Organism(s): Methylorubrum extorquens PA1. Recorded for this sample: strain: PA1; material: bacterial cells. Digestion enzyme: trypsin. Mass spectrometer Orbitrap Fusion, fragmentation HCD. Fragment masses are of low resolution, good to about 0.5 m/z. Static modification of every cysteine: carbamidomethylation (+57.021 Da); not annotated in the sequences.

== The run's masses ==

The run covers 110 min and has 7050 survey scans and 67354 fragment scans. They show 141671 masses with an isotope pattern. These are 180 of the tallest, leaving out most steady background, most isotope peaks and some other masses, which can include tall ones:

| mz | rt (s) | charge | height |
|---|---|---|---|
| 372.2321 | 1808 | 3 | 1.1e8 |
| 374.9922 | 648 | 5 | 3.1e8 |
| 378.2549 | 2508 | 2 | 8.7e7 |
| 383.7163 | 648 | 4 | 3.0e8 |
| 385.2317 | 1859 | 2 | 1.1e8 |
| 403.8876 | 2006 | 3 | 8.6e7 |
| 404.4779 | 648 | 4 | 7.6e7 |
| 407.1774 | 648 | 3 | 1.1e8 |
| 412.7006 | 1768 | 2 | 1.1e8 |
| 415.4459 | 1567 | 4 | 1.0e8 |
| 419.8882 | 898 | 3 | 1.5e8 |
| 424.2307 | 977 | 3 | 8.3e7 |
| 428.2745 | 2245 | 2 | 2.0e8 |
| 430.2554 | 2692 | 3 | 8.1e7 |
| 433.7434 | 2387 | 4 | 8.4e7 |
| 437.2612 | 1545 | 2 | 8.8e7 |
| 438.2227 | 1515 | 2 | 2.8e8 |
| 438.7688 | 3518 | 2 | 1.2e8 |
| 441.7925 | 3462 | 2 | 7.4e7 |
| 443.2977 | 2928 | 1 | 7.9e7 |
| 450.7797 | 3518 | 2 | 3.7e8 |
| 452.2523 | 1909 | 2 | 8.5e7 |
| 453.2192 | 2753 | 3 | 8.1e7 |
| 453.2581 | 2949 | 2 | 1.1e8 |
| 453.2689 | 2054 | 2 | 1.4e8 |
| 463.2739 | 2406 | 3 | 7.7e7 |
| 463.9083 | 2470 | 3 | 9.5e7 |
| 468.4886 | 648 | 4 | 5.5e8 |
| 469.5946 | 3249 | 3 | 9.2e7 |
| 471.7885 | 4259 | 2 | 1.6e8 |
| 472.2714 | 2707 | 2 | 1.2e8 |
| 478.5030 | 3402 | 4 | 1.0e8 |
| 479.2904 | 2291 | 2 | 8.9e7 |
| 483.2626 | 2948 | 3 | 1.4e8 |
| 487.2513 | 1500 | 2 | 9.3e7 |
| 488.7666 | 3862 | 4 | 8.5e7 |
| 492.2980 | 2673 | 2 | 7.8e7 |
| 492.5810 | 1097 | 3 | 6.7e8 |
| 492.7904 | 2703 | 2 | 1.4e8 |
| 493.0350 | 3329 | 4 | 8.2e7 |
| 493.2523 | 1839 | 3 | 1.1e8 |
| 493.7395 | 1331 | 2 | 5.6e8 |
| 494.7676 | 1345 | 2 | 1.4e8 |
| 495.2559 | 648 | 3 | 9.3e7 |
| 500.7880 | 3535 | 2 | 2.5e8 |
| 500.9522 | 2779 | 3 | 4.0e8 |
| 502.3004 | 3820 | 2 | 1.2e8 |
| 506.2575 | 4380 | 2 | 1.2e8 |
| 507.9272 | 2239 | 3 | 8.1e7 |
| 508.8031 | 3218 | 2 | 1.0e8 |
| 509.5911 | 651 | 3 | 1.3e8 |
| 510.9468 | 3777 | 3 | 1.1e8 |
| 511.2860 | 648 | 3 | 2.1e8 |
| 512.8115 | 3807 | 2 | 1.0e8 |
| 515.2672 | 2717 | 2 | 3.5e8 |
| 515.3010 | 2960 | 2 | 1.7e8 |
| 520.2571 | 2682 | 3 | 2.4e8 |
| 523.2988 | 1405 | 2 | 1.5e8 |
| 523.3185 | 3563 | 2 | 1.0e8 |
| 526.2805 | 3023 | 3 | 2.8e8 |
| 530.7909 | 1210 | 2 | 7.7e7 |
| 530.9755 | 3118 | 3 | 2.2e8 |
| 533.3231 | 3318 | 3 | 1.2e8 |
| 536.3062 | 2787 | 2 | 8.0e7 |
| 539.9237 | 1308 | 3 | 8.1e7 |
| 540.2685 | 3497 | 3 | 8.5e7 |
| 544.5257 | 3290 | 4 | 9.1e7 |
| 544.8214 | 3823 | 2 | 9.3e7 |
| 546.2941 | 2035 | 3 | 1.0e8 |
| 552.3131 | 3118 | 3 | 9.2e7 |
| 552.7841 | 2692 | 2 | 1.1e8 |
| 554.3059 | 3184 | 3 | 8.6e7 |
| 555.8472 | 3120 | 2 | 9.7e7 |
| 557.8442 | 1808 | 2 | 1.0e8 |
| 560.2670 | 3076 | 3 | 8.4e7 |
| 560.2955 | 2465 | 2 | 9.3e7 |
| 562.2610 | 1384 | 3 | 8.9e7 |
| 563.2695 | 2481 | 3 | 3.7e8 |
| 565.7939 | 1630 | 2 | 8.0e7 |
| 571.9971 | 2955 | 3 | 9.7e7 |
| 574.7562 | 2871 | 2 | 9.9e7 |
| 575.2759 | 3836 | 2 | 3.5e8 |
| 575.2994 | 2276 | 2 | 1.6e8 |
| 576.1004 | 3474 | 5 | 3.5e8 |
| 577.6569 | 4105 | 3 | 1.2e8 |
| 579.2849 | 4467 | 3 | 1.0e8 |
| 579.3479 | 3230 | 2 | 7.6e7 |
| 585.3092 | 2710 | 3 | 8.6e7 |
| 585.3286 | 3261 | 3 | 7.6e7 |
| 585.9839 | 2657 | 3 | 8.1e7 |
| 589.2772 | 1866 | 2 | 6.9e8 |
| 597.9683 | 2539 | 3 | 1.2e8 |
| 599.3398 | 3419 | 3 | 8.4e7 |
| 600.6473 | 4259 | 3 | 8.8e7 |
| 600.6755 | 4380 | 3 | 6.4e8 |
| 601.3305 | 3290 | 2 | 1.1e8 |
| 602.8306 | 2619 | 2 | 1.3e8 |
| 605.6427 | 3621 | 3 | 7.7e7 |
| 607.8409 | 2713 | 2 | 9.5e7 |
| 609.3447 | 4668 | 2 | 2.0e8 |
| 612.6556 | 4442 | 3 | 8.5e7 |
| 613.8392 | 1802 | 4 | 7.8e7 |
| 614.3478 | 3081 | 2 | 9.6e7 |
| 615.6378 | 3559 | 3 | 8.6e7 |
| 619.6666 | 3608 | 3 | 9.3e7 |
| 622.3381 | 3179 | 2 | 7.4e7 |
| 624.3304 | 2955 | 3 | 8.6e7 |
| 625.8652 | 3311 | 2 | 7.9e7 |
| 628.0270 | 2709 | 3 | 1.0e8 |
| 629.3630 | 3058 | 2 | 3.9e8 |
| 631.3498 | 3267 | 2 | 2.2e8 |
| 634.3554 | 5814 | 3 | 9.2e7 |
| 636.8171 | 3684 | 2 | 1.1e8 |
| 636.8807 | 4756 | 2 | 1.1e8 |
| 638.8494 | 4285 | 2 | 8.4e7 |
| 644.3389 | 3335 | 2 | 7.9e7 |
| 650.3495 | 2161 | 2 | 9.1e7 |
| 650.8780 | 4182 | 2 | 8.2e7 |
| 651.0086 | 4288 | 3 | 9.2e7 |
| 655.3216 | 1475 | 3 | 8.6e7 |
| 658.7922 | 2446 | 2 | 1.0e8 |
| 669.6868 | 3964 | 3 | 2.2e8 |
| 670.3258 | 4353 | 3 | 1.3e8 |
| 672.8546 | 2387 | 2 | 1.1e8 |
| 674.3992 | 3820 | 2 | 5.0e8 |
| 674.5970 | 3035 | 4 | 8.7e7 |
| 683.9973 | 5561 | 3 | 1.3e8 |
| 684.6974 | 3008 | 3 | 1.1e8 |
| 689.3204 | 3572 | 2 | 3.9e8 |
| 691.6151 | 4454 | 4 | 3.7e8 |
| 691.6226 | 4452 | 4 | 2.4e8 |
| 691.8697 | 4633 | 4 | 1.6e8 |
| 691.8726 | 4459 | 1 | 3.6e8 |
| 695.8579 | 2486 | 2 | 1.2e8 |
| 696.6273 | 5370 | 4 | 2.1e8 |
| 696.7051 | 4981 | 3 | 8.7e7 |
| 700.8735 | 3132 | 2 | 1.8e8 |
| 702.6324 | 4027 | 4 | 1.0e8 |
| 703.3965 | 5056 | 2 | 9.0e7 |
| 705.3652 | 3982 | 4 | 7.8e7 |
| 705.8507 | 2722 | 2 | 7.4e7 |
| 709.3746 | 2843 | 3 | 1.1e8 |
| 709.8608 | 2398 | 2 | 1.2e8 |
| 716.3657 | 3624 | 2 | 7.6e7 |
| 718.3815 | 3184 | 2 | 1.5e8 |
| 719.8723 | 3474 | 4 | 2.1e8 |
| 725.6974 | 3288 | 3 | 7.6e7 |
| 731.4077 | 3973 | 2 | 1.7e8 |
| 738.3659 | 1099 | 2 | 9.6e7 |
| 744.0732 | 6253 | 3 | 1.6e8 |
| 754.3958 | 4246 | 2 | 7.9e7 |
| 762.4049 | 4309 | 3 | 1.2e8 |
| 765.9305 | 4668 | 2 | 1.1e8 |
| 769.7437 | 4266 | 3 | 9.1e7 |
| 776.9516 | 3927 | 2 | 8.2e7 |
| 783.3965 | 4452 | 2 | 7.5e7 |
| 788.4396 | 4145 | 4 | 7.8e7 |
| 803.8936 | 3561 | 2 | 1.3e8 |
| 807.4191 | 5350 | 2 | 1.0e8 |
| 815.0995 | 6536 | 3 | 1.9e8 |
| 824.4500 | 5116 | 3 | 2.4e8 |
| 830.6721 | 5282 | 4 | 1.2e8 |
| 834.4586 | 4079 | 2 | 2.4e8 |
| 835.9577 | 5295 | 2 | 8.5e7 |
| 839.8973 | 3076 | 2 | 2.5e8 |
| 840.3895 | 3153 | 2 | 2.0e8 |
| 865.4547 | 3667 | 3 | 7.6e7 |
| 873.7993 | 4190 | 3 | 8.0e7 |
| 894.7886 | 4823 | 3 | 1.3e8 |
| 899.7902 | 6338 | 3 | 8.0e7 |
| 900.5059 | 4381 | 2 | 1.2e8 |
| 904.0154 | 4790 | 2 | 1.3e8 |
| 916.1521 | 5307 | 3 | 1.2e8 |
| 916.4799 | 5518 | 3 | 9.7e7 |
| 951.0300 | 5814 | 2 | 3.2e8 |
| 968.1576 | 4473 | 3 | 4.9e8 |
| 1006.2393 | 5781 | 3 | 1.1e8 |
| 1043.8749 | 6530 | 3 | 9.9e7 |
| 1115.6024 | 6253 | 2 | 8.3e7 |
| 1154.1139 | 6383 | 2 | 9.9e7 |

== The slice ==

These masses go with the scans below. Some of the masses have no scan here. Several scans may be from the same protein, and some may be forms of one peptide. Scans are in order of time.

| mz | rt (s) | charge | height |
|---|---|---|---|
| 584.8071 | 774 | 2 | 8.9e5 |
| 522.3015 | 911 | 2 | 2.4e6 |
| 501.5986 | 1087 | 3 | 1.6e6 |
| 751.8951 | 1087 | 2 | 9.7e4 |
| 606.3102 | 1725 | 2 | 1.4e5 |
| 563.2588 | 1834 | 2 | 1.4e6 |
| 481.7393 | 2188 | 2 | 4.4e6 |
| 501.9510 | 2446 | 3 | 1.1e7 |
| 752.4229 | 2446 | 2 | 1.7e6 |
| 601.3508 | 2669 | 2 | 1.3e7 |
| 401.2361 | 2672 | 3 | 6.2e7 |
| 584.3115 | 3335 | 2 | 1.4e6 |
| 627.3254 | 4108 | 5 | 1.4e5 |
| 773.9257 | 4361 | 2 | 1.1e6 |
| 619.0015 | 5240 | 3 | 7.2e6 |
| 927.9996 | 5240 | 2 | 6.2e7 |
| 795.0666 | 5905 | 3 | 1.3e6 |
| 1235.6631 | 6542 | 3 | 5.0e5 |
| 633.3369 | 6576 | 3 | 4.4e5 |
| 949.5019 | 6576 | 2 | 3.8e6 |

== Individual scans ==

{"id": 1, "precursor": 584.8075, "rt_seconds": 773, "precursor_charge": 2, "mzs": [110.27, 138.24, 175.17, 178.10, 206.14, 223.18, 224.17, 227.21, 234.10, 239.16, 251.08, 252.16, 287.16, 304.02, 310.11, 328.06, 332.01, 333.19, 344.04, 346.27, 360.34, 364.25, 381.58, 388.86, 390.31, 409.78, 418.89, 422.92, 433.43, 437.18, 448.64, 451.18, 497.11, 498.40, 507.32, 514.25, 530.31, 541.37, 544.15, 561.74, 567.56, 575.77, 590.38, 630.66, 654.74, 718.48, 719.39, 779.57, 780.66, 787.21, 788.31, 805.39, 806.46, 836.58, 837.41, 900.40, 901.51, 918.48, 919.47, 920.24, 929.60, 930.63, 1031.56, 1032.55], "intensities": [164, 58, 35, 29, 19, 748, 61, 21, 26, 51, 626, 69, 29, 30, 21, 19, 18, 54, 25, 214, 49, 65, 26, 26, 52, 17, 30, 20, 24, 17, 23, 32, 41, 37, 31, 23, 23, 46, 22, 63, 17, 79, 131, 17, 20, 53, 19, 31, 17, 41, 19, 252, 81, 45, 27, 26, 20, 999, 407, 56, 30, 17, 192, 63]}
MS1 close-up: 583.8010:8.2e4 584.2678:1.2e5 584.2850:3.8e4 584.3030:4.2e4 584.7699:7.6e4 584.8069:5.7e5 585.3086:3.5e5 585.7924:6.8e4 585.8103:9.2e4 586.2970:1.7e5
Rank 1: HILSQGAEGTR (0.99)
From: Glycosyltransferase family 4 protein (KEC54_25900, A0AAX3WGJ3, Methylorubrum extorquens)
Interpreted peaks: 175.17 (y1 +R) | 333.19 (y3 +GT) | 590.38 (y6 +GAE) | 718.48 (y7 +Q) | 805.39 (y8 +S) | 918.48 (y9 +L) | 1031.56 (y10 +I) | 251.08 (b2 +HI) | 364.25 (b3 +L) | 451.18 (b4 +S) | 836.58 (b8) | 900.40 (y9-H2O) | 346.27 (b3-H2O) | 223.18 (a2) | 575.77 (p-H2O++) | 719.39 (y7 iso1) | 806.46 (y8 iso1) | 837.41 (b8 iso1) | 919.47 (y9 iso1) | 1032.55 (y10 iso1)

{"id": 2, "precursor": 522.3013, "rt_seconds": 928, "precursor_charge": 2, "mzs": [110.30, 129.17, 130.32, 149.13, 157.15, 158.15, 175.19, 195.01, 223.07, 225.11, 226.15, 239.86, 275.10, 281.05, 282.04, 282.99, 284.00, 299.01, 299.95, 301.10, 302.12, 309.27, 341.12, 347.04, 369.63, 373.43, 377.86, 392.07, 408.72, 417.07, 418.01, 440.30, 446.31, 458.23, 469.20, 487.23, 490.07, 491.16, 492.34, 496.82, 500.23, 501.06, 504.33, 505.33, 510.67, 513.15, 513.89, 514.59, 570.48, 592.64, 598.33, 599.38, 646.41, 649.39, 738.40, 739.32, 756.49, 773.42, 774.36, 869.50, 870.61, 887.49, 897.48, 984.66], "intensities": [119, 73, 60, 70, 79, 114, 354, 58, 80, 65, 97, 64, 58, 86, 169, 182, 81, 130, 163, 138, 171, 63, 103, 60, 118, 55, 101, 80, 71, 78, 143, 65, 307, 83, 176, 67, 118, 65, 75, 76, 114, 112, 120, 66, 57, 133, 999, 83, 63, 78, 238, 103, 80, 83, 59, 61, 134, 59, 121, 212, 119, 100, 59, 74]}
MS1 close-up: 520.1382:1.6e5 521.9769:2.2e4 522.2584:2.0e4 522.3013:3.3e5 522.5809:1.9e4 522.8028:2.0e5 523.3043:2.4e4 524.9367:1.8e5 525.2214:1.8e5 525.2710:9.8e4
Rank 1: RLQAETGLR (0.99)
From: Glycosyltransferase family 4 protein (KEC54_25900, A0AAX3WGJ3, Methylorubrum extorquens)
Interpreted peaks: 175.19 (y1 +R) | 446.31 (y4 +TGL) | 646.41 (y6 +AE) | 774.36 (y7 +Q) | 887.49 (y8 +L) | 469.20 (b4) | 598.33 (b5 +E) | 756.49 (b7 +TG) | 869.50 (b8 +L) | 157.15 (y1-H2O) | 158.15 (y1-NH3) | 738.40 (b7-H2O) | 739.32 (b7-NH3) | 129.17 (a1) | 513.15 (p-H2O++) | 599.38 (b5 iso1) | 870.61 (b8 iso1)

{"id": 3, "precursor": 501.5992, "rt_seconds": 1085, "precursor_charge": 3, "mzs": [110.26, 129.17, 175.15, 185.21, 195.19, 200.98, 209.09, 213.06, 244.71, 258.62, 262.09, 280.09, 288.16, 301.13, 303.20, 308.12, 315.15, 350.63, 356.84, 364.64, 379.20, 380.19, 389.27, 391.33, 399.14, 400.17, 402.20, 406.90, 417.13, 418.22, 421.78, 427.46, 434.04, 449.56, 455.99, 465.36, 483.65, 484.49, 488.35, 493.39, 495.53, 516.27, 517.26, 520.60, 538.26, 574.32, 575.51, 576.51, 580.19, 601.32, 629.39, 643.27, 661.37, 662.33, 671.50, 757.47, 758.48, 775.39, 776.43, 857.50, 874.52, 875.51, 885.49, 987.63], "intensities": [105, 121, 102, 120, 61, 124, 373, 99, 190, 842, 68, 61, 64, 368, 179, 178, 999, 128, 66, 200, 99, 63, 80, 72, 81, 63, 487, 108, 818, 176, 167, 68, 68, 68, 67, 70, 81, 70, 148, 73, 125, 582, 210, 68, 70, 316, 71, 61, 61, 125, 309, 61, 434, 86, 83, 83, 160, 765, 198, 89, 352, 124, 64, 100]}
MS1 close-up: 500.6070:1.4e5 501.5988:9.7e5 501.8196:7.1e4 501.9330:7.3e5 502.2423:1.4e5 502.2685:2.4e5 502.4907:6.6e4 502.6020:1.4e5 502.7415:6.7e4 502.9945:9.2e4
Rank 1: HAAHVLVNSGDVGAR (0.99)
From: Glycosyltransferase family 4 protein (KEC54_25900, A0AAX3WGJ3, Methylorubrum extorquens)
Interpreted peaks: 175.15 (y1 +R) | 303.20 (y3 +GA) | 402.20 (y4 +V) | 517.26 (y5 +D) | 574.32 (y6 +G) | 661.37 (y7 +S) | 775.39 (y8 +N) | 874.52 (y9 +V) | 987.63 (y10 +L) | 209.09 (b2 +HA) | 280.09 (b3 +A) | 417.13 (b4 +H) | 516.27 (b5 +V) | 258.62 (b5++) | 315.15 (b6++ +L) | 364.64 (b7++ +V) | 421.78 (b8++ +N) | 465.36 (b9++ +S) | 379.20 (y8-H2O++) | 262.09 (b3-H2O) | 399.14 (b4-H2O) | 389.27 (a4) | 629.39 (b6 or b13++) | 418.22 (b4 iso1) | 575.51 (y6 iso1) | 662.33 (y7 iso1) | 776.43 (y8 iso1) | 875.51 (y9 iso1)

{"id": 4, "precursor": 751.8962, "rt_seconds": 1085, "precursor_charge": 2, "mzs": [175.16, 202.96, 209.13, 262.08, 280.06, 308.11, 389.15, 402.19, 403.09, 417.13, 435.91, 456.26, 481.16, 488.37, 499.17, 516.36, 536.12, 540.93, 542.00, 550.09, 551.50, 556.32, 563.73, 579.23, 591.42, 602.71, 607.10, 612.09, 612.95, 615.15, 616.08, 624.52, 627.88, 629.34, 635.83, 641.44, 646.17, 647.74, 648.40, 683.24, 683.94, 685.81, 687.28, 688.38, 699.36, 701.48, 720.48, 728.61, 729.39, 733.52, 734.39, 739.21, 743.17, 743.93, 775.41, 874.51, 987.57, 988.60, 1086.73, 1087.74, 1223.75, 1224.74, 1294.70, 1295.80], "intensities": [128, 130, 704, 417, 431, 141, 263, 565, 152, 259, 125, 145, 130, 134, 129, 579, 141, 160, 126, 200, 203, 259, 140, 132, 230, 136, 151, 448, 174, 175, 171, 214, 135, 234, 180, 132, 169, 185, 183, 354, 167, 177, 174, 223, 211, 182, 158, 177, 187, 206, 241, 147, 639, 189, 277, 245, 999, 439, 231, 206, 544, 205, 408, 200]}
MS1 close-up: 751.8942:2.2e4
The same neutral mass as scan 3, at another charge and at about the same time. Recurring here: scan 3's b3, b4, b5, y1, y4, y8, y9 and y10.
Rank 1: HAAHVLVNSGDVGAR (0.99)
From: Glycosyltransferase family 4 protein (KEC54_25900, A0AAX3WGJ3, Methylorubrum extorquens)
Interpreted peaks: 175.16 (y1 +R) | 402.19 (y4 +VGA) | 775.41 (y8) | 874.51 (y9 +V) | 987.57 (y10 +L) | 1086.73 (y11 +V) | 1223.75 (y12 +H) | 1294.70 (y13 +A) | 683.24 (y14++ +A) | 209.13 (b2 +HA) | 280.06 (b3 +A) | 417.13 (b4 +H) | 516.36 (b5 +V) | 629.34 (b6 +L) | 728.61 (b7 +V) | 551.50 (b11++) | 556.32 (y6-H2O) | 262.08 (b3-H2O) | 389.15 (a4) | 488.37 (a5) | 743.17 (p-H2O++) | 403.09 (y4 iso1) | 988.60 (y10 iso1) | 1224.74 (y12 iso1) | 1295.80 (y13 iso1)

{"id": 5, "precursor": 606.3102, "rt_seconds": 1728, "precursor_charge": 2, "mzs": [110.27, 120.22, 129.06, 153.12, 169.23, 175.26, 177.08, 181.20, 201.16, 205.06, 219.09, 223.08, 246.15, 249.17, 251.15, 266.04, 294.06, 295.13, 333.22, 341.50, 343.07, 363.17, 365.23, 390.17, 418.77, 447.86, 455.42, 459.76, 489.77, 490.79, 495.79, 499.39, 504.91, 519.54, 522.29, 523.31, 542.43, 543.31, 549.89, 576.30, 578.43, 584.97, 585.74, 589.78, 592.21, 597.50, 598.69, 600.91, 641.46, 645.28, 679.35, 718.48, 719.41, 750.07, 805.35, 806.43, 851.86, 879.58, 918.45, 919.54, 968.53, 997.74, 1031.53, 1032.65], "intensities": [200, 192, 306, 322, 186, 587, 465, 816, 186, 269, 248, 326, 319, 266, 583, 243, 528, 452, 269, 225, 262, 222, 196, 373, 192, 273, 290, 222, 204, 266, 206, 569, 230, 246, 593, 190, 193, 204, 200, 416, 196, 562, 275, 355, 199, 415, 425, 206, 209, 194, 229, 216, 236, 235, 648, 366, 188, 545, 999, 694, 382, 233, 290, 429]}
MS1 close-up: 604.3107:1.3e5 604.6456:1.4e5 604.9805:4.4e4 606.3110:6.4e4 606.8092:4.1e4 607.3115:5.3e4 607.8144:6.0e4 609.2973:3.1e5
Compared with scan 1, this peptide measures about 43.01 Da heavier. Shared peaks include scan 1's y1, y3, y7, y8, y9 and y10. Shifted by that mass: that scan's b2 to 294.06, b8 to 879.58.
Rank 1: (+43.01)-HILSQGAEGTR (0.80); or none of these (0.20)
From: Glycosyltransferase family 4 protein (KEC54_25900, A0AAX3WGJ3, Methylorubrum extorquens), if the peptide is right
Interpreted peaks: 175.26 (y1 +R) | 333.22 (y3 +GT) | 718.48 (y7) | 805.35 (y8 +S) | 918.45 (y9 +L) | 1031.53 (y10 +I) | 181.20 (b1 +(+43.01)-H) | 294.06 (b2 +I) | 679.35 (b6) | 879.58 (b8 +AE) | 519.54 (b10++ +GT) | 153.12 (a1) | 266.04 (a2) | 459.76 (y9++ or b9-H2O++) | 597.50 (p-H2O++) | 110.27 (Imm-H) | 806.43 (y8 iso1) | 919.54 (y9 iso1)

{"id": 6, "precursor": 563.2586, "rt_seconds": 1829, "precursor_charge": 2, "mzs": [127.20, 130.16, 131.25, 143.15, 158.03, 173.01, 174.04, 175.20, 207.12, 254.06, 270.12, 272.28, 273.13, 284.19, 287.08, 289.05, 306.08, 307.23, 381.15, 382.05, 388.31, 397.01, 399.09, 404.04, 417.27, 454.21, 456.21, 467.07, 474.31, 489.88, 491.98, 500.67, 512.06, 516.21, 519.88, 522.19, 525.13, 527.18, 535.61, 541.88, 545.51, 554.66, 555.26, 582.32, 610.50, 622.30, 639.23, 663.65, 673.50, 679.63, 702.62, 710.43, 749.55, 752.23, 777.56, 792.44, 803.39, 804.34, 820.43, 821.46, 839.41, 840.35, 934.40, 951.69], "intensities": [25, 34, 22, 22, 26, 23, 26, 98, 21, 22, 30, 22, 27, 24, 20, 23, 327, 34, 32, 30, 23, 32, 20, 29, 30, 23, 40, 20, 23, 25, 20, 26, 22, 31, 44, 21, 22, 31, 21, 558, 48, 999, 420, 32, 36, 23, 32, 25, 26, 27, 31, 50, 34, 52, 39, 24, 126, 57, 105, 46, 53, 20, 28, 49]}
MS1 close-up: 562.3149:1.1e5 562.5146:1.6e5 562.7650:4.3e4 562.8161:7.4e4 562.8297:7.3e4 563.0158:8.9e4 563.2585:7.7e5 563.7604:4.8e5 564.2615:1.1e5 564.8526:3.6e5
Rank 1: (+43.01)-SREQFEMR (0.85); or none of these (0.15)
From: Small ribosomal subunit protein uS10 (rpsJ, A9W4Q0, Methylorubrum extorquens)
Interpreted peaks: 175.20 (y1 +R) | 306.08 (y2 +M) | 582.32 (y4 +FE) | 710.43 (y5 +Q) | 839.41 (y6 +E) | 820.43 (b6) | 417.27 (y3-H2O) | 270.12 (b2-NH3) | 399.09 (b3-NH3) | 527.18 (b4-NH3) | 803.39 (b6-NH3) | 934.40 (b7-NH3) | 388.31 (a3) | 792.44 (a6) | 554.66 (p-H2O++) | 804.34 (b6-NH3 iso1) | 840.35 (y6 iso1)

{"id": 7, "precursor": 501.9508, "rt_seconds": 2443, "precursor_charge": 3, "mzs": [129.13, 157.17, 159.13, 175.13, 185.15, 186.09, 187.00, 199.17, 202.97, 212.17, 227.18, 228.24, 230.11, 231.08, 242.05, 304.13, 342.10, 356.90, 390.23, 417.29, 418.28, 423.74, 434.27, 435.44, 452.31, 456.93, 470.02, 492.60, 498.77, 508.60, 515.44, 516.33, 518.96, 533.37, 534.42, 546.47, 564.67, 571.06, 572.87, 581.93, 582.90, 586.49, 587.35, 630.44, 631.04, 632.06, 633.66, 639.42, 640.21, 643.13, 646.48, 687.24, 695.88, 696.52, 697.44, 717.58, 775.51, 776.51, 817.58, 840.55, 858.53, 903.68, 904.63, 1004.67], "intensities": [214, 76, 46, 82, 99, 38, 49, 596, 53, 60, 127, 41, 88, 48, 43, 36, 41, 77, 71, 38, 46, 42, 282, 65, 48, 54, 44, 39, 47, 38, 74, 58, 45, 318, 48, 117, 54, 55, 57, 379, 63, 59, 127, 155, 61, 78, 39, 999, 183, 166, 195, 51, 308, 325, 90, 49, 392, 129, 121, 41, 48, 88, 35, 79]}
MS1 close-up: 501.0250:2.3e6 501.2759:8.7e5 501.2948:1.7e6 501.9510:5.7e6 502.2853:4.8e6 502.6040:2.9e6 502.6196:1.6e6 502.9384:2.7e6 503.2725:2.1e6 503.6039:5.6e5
Rank 1: ILDASTKEIVSTAR (0.99)
From: Small ribosomal subunit protein uS10 (rpsJ, A9W4Q0, Methylorubrum extorquens)
Interpreted peaks: 175.13 (y1 +R) | 434.27 (y4 +STA) | 533.37 (y5 +V) | 646.48 (y6 +I) | 775.51 (y7 +E) | 903.68 (y8 +K) | 452.31 (y8++) | 1004.67 (y9 +T) | 546.47 (y10++ +S) | 581.93 (y11++ +A) | 639.42 (y12++ +D) | 695.88 (y13++ +L) | 227.18 (b2 +IL) | 858.53 (b8) | 157.17 (y1-H2O) | 417.29 (y4-NH3) | 515.44 (y5-H2O) | 840.55 (b8-H2O) | 199.17 (a2) | 435.44 (y4 iso1) | 534.42 (y5 iso1) | 776.51 (y7 iso1) | 904.63 (y8 iso1)

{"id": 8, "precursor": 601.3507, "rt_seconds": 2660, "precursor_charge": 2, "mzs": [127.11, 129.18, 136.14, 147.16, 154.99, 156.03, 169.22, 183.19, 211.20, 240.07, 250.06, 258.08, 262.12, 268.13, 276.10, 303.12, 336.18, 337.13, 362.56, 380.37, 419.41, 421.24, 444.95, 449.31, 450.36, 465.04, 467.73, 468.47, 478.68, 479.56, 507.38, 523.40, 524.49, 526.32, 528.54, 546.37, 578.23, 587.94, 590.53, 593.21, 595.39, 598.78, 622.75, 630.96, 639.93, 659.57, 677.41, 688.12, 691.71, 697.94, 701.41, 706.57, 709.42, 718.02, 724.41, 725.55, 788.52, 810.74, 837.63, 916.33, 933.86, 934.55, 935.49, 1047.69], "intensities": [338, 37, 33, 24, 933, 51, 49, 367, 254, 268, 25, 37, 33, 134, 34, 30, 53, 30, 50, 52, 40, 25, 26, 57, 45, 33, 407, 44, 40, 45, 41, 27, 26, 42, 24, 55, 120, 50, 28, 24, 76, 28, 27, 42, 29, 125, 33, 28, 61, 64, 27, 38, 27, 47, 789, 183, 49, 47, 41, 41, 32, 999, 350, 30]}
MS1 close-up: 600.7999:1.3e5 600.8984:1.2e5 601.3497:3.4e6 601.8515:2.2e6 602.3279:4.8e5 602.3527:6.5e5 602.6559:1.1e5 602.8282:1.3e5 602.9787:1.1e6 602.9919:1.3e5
Rank 1: GPIPLPTHIEK (0.99)
From: Small ribosomal subunit protein uS10 (rpsJ, A9W4Q0, Methylorubrum extorquens)
Interpreted peaks: 147.16 (y1 +K) | 276.10 (y2 +E) | 526.32 (y4 +HI) | 724.41 (y6 +PT) | 934.55 (y8 +PL) | 467.73 (y8++) | 1047.69 (y9 +I) | 154.99 (b2 +GP) | 268.13 (b3 +I) | 129.18 (y1-H2O) | 258.08 (y2-H2O) | 250.06 (b3-H2O) | 127.11 (a2) | 240.07 (a3) | 725.55 (y6 iso1) | 935.49 (y8 iso1)

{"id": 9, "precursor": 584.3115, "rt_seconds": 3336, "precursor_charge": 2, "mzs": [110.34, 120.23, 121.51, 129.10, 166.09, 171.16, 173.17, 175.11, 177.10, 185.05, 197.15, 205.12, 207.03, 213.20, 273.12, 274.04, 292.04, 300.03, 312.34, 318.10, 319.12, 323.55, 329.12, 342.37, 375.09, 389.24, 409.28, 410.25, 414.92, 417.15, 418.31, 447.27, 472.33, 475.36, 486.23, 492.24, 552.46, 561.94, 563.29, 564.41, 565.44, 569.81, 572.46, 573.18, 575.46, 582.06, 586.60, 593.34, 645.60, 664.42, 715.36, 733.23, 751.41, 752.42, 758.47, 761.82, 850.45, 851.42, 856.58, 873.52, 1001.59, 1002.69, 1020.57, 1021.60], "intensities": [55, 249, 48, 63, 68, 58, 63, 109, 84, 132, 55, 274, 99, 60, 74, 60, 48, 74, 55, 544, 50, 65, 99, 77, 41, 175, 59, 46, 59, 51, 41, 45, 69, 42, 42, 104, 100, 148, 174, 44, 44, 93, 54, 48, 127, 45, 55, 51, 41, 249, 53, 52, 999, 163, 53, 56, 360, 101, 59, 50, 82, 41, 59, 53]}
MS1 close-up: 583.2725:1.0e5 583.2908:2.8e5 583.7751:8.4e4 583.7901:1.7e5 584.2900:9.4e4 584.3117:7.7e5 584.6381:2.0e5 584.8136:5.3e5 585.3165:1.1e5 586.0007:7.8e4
Rank 1: FGLVSTAYGPR (0.99)
From: Glycosyltransferase family 4 protein (KEC54_25900, A0AAX3WGJ3, Methylorubrum extorquens)
Interpreted peaks: 175.11 (y1 +R) | 329.12 (y3 +GP) | 492.24 (y4 +Y) | 563.29 (y5 +A) | 664.42 (y6 +T) | 751.41 (y7 +S) | 850.45 (y8 +V) | 1020.57 (y10 +GL) | 205.12 (b2 +FG) | 318.10 (b3 +L) | 417.15 (b4 +V) | 486.23 (b5-H2O) | 177.10 (a2) | 389.24 (a4) | 575.46 (p-H2O++) | 564.41 (y5 iso1) | 752.42 (y7 iso1) | 851.42 (y8 iso1)

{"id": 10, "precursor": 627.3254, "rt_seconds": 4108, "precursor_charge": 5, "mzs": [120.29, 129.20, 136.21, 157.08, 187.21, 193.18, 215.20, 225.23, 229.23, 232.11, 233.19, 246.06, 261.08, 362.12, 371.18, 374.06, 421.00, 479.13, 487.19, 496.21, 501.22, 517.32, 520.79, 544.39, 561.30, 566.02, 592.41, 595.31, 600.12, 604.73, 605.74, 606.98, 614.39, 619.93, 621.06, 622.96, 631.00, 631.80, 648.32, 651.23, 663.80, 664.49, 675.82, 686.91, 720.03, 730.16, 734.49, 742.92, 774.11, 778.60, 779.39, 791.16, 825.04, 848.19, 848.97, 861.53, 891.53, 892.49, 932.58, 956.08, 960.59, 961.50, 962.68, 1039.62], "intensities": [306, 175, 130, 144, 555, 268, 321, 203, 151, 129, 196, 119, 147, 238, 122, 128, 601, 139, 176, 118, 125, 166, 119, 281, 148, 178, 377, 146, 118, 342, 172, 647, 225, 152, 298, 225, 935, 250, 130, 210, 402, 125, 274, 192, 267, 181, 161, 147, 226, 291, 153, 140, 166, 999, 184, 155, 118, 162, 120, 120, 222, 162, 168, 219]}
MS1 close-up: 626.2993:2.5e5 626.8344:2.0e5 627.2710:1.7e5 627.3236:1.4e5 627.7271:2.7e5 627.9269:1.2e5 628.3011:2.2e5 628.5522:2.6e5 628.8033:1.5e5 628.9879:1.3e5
Rank 1: DVRPVFFVHDLIPISHPEYGRPGEAER (0.90)
From: Glycosyltransferase family 4 protein (KEC54_25900, A0AAX3WGJ3, Methylorubrum extorquens)
Interpreted peaks: 561.30 (y5) | 631.00 (y11++) | 742.92 (y13++ +SH) | 848.19 (y15++ +PI) | 215.20 (b2 +DV) | 371.18 (b3 +R) | 861.53 (b7) | 960.59 (b8 +V) | 606.98 (b10++ +HD) | 663.80 (b11++ +L) | 720.03 (b12++ +I) | 825.04 (b14++ +PI) | 157.08 (y1-H2O) | 487.19 (y4-NH3) | 187.21 (a2) | 120.29 (Imm-F) | 136.21 (Imm-Y) | 961.50 (b8 iso1)

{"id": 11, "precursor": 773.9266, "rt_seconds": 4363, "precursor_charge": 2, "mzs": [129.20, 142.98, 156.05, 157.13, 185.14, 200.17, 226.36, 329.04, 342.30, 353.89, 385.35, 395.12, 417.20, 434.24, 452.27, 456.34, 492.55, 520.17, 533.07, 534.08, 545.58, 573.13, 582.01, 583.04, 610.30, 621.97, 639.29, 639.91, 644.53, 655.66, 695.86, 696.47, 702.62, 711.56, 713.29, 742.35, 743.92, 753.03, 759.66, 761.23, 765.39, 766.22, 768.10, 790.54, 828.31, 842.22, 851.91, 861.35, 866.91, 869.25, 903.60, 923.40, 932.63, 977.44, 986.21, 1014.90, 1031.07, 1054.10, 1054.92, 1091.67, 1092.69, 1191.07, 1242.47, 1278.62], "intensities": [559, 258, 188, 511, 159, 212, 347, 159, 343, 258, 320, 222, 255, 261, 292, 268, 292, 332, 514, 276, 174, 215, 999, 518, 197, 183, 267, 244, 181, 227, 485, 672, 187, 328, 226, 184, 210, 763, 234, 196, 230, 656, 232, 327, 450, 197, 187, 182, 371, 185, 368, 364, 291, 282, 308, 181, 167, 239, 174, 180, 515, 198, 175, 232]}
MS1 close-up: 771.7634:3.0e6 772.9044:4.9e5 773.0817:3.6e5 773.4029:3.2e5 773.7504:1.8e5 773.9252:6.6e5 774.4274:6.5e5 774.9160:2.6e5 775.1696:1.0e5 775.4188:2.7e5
Compared with scan 7, the neutral mass is about 43.01 Da heavier. The peaks in common include scan 7's y4, y5, y8, y8++, y11++, y12++ and y13++.
Rank 1: (+43.01)-ILDASTKEIVSTAR (0.90)
From: Small ribosomal subunit protein uS10 (rpsJ, A9W4Q0, Methylorubrum extorquens)
Interpreted peaks: 434.24 (y4) | 533.07 (y5 +V) | 903.60 (y8 +KEI) | 452.27 (y8++) | 1091.67 (y10 +ST) | 582.01 (y11++ +A) | 639.29 (y12++ +D) | 695.86 (y13++ +L) | 157.13 (b1 +(+43.01)-I) | 385.35 (b3 +LD) | 456.34 (b4 +A) | 644.53 (b6 +ST) | 417.20 (y4-NH3) | 129.20 (a1)

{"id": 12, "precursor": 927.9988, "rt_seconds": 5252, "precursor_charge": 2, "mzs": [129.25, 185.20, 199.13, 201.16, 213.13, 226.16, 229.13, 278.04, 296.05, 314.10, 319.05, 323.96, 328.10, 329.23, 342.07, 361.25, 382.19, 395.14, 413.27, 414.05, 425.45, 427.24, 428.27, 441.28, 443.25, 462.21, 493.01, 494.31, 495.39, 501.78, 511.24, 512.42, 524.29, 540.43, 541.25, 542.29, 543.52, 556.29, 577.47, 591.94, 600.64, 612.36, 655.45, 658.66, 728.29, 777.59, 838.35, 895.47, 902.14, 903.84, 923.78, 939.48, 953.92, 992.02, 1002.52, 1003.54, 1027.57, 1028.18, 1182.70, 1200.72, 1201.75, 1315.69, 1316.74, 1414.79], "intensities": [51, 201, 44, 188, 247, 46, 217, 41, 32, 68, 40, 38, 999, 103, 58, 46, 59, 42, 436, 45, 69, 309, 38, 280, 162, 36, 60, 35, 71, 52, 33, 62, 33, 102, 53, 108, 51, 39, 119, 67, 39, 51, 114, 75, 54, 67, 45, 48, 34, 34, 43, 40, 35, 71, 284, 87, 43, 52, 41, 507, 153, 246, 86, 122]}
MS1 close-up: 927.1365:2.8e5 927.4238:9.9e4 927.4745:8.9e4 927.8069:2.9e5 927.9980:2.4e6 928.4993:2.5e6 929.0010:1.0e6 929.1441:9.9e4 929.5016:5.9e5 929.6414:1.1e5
Rank 1: VLDIVDPTPQTVDALMK (0.99)
From: Small ribosomal subunit protein uS10 (rpsJ, A9W4Q0, Methylorubrum extorquens)
Interpreted peaks: 462.21 (y4) | 577.47 (y5 +D) | 777.59 (y7 +TV) | 1002.52 (y9 +PQ) | 501.78 (y9++) | 1200.72 (y11 +PT) | 1315.69 (y12 +D) | 1414.79 (y13 +V) | 213.13 (b2 +VL) | 328.10 (b3 +D) | 441.28 (b4 +I) | 540.43 (b5 +V) | 655.45 (b6 +D) | 129.25 (y1-H2O) | 1182.70 (y11-H2O) | 185.20 (a2) | 413.27 (a4) | 512.42 (a5) | 1003.54 (y9 iso1) | 1201.75 (y11 iso1) | 1316.74 (y12 iso1)

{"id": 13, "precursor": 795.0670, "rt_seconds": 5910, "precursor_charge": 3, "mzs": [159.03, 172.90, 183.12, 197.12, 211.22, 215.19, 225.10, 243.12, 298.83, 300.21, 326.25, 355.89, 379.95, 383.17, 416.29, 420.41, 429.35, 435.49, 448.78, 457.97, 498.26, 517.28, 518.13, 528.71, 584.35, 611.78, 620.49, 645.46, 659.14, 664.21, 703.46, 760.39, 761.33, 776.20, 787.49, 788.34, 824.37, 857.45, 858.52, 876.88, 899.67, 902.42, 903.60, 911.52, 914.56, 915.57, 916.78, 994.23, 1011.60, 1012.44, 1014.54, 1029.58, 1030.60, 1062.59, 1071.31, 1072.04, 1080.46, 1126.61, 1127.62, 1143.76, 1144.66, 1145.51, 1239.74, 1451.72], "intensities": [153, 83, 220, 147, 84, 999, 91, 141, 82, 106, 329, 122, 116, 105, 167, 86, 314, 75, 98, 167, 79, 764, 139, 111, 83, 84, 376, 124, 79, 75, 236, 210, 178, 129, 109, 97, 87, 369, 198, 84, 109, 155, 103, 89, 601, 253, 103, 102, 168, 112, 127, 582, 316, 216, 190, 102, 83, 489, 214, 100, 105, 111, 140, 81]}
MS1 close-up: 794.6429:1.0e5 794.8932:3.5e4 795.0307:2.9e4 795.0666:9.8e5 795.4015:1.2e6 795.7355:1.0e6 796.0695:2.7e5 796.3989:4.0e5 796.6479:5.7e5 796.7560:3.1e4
Rank 1: EIGGGFAHFLDPLDGPGWTAAVR (0.99)
From: Glycosyltransferase family 4 protein (KEC54_25900, A0AAX3WGJ3, Methylorubrum extorquens)
Interpreted peaks: 416.29 (y4) | 517.28 (y5 +T) | 703.46 (y6 +W) | 760.39 (y7 +G) | 857.45 (y8 +P) | 429.35 (y8++) | 914.56 (y9 +G) | 457.97 (y9++) | 1239.74 (y12 +PLD) | 620.49 (y12++) | 876.88 (y16++) | 1071.31 (y21++) | 243.12 (b2 +EI) | 300.21 (b3 +G) | 1144.66 (b11) | 225.10 (b2-H2O) | 1126.61 (b11-H2O) | 1451.72 (b14-H2O) | 215.19 (a2) | 1029.58 (y10 or b10) | 159.03 (Imm-W) | 518.13 (y5 iso1) | 858.52 (y8 iso1) | 915.57 (y9 iso1)

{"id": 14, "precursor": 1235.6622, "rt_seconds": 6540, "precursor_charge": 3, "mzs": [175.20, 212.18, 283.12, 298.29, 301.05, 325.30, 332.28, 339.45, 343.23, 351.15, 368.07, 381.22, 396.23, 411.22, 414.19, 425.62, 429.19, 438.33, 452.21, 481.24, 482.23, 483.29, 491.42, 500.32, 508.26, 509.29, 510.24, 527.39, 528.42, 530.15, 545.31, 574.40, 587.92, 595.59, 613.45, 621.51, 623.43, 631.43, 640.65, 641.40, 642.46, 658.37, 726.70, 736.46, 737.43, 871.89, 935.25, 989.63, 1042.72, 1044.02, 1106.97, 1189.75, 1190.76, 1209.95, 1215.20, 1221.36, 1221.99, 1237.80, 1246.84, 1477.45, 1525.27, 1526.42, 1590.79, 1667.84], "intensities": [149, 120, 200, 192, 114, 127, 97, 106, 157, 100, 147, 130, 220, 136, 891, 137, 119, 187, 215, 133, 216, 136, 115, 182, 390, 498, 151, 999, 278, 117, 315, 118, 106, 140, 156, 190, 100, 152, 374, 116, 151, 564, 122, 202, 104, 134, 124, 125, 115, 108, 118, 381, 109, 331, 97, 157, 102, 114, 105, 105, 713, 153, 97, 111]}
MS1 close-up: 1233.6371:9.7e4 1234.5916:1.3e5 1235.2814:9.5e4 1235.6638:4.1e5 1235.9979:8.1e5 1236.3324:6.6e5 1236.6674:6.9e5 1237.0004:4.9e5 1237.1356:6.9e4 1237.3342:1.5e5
Rank 1: GATALLMPSFIEGYGLPVVEAAASGLPVVASDIPVHR (0.90)
From: Glycosyltransferase family 4 protein (KEC54_25900, A0AAX3WGJ3, Methylorubrum extorquens)
Interpreted peaks: 175.20 (y1 +R) | 411.22 (y3 +VH) | 508.26 (y4 +P) | 621.51 (y5 +I) | 736.46 (y6 +D) | 1189.75 (y11) | 595.59 (y11++) | 1042.72 (y21++) | 1237.80 (y25++) | 301.05 (b4) | 414.19 (b5 +L) | 527.39 (b6 +L) | 658.37 (b7 +M) | 989.63 (b10 +PSF) | 212.18 (b3-H2O) | 283.12 (b4-H2O) | 396.23 (b5-H2O) | 509.29 (b6-H2O) | 510.24 (b6-H2O iso1) | 528.42 (b6 iso1) | 1190.76 (y11 iso1)

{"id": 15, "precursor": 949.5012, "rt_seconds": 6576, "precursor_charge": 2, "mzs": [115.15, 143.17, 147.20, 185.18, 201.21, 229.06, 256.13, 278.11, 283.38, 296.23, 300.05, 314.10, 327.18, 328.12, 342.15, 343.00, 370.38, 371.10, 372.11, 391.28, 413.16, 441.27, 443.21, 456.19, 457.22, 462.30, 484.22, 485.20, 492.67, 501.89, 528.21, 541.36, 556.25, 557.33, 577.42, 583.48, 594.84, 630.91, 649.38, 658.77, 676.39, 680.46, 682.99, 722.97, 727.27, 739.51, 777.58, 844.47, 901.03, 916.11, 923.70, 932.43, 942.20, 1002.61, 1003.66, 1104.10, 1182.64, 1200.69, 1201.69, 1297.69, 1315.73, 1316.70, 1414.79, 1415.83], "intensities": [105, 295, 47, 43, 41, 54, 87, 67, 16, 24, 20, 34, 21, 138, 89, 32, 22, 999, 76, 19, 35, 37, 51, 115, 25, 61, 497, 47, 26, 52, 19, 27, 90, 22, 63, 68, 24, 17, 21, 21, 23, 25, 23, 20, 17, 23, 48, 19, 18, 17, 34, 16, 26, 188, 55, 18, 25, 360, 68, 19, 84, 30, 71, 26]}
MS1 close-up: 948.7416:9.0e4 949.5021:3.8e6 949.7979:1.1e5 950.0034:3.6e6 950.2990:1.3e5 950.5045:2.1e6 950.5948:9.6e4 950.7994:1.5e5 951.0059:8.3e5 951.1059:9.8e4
Relative to scan 12, the neutral mass is about 43.00 Da heavier. Recurring here: that scan's y4, y5, y9, y9++, y11, y12 and y13. Moved by the same mass: scan 12's b2 to 256.13, b3 to 371.10, b4 to 484.22, b5 to 583.48.
Rank 1: (+43.01)-VLDIVDPTPQTVDALMK (0.90)
From: Small ribosomal subunit protein uS10 (rpsJ, A9W4Q0, Methylorubrum extorquens)
Interpreted peaks: 147.20 (y1 +K) | 278.11 (y2 +M) | 391.28 (y3 +L) | 462.30 (y4 +A) | 577.42 (y5 +D) | 676.39 (y6 +V) | 1002.61 (y9 +PQT) | 501.89 (y9++) | 1200.69 (y11 +PT) | 1315.73 (y12 +D) | 1414.79 (y13 +V) | 143.17 (b1 +(+43.01)-V) | 256.13 (b2 +L) | 371.10 (b3 +D) | 484.22 (b4 +I) | 583.48 (b5 +V) | 1182.64 (y11-H2O) | 1297.69 (y12-H2O) | 680.46 (b6-H2O) | 115.15 (a1) | 456.19 (a4) | 372.11 (b3 iso1) | 485.20 (b4 iso1) | 1003.66 (y9 iso1) | 1201.69 (y11 iso1) | 1316.70 (y12 iso1) | 1415.83 (y13 iso1)

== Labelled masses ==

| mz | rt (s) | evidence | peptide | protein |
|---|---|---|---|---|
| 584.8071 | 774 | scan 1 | HILSQGAEGTR | Glycosyltransferase family 4 protein (A0AAX3WGJ3) |
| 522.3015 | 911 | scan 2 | RLQAETGLR | Glycosyltransferase family 4 protein (A0AAX3WGJ3) |
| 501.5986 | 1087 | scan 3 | HAAHVLVNSGDVGAR | Glycosyltransferase family 4 protein (A0AAX3WGJ3) |
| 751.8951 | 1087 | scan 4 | HAAHVLVNSGDVGAR | Glycosyltransferase family 4 protein (A0AAX3WGJ3) |
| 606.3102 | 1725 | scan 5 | (+43.01)-HILSQGAEGTR (uncertain) | Glycosyltransferase family 4 protein (A0AAX3WGJ3), if the peptide is right |
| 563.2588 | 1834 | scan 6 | (+43.01)-SREQFEMR | rpsJ |
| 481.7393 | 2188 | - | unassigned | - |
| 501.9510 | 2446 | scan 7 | ILDASTKEIVSTAR | rpsJ |
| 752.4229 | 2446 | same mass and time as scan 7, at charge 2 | ILDASTKEIVSTAR | rpsJ |
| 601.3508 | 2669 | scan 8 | GPIPLPTHIEK | rpsJ |
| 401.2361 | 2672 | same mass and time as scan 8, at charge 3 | GPIPLPTHIEK | rpsJ |
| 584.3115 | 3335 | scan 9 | FGLVSTAYGPR | Glycosyltransferase family 4 protein (A0AAX3WGJ3) |
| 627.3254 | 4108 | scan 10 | DVRPVFFVHDLIPISHPEYGRPGEAER | Glycosyltransferase family 4 protein (A0AAX3WGJ3) |
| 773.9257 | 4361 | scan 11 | (+43.01)-ILDASTKEIVSTAR | rpsJ |
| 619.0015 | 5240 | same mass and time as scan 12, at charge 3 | VLDIVDPTPQTVDALMK | rpsJ |
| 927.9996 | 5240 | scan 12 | VLDIVDPTPQTVDALMK | rpsJ |
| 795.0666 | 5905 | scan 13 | EIGGGFAHFLDPLDGPGWTAAVR | Glycosyltransferase family 4 protein (A0AAX3WGJ3) |
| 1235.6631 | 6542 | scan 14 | GATALLMPSFIEGYGLPVVEAAASGLPVVASDIPVHR | Glycosyltransferase family 4 protein (A0AAX3WGJ3) |
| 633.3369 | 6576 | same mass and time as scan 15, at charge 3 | (+43.01)-VLDIVDPTPQTVDALMK | rpsJ |
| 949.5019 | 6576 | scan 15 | (+43.01)-VLDIVDPTPQTVDALMK | rpsJ |

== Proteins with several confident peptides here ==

- Scans 1, 2, 3, 4, 9, 10, 13 and 14: 7 peptides of Glycosyltransferase family 4 protein (KEC54_25900, A0AAX3WGJ3, Methylorubrum extorquens). These scans cover residues 38-59, 119-127, 165-191, 202-216 and 340-399 of its 456 residues. Scan 5 may belong here too.
- Scans 6, 7, 8, 11, 12 and 15: 4 peptides of Small ribosomal subunit protein uS10 (rpsJ, A9W4Q0, Methylorubrum extorquens). These scans cover residues 17-30, 38-48, 61-68 and 73-89 of its 102 residues.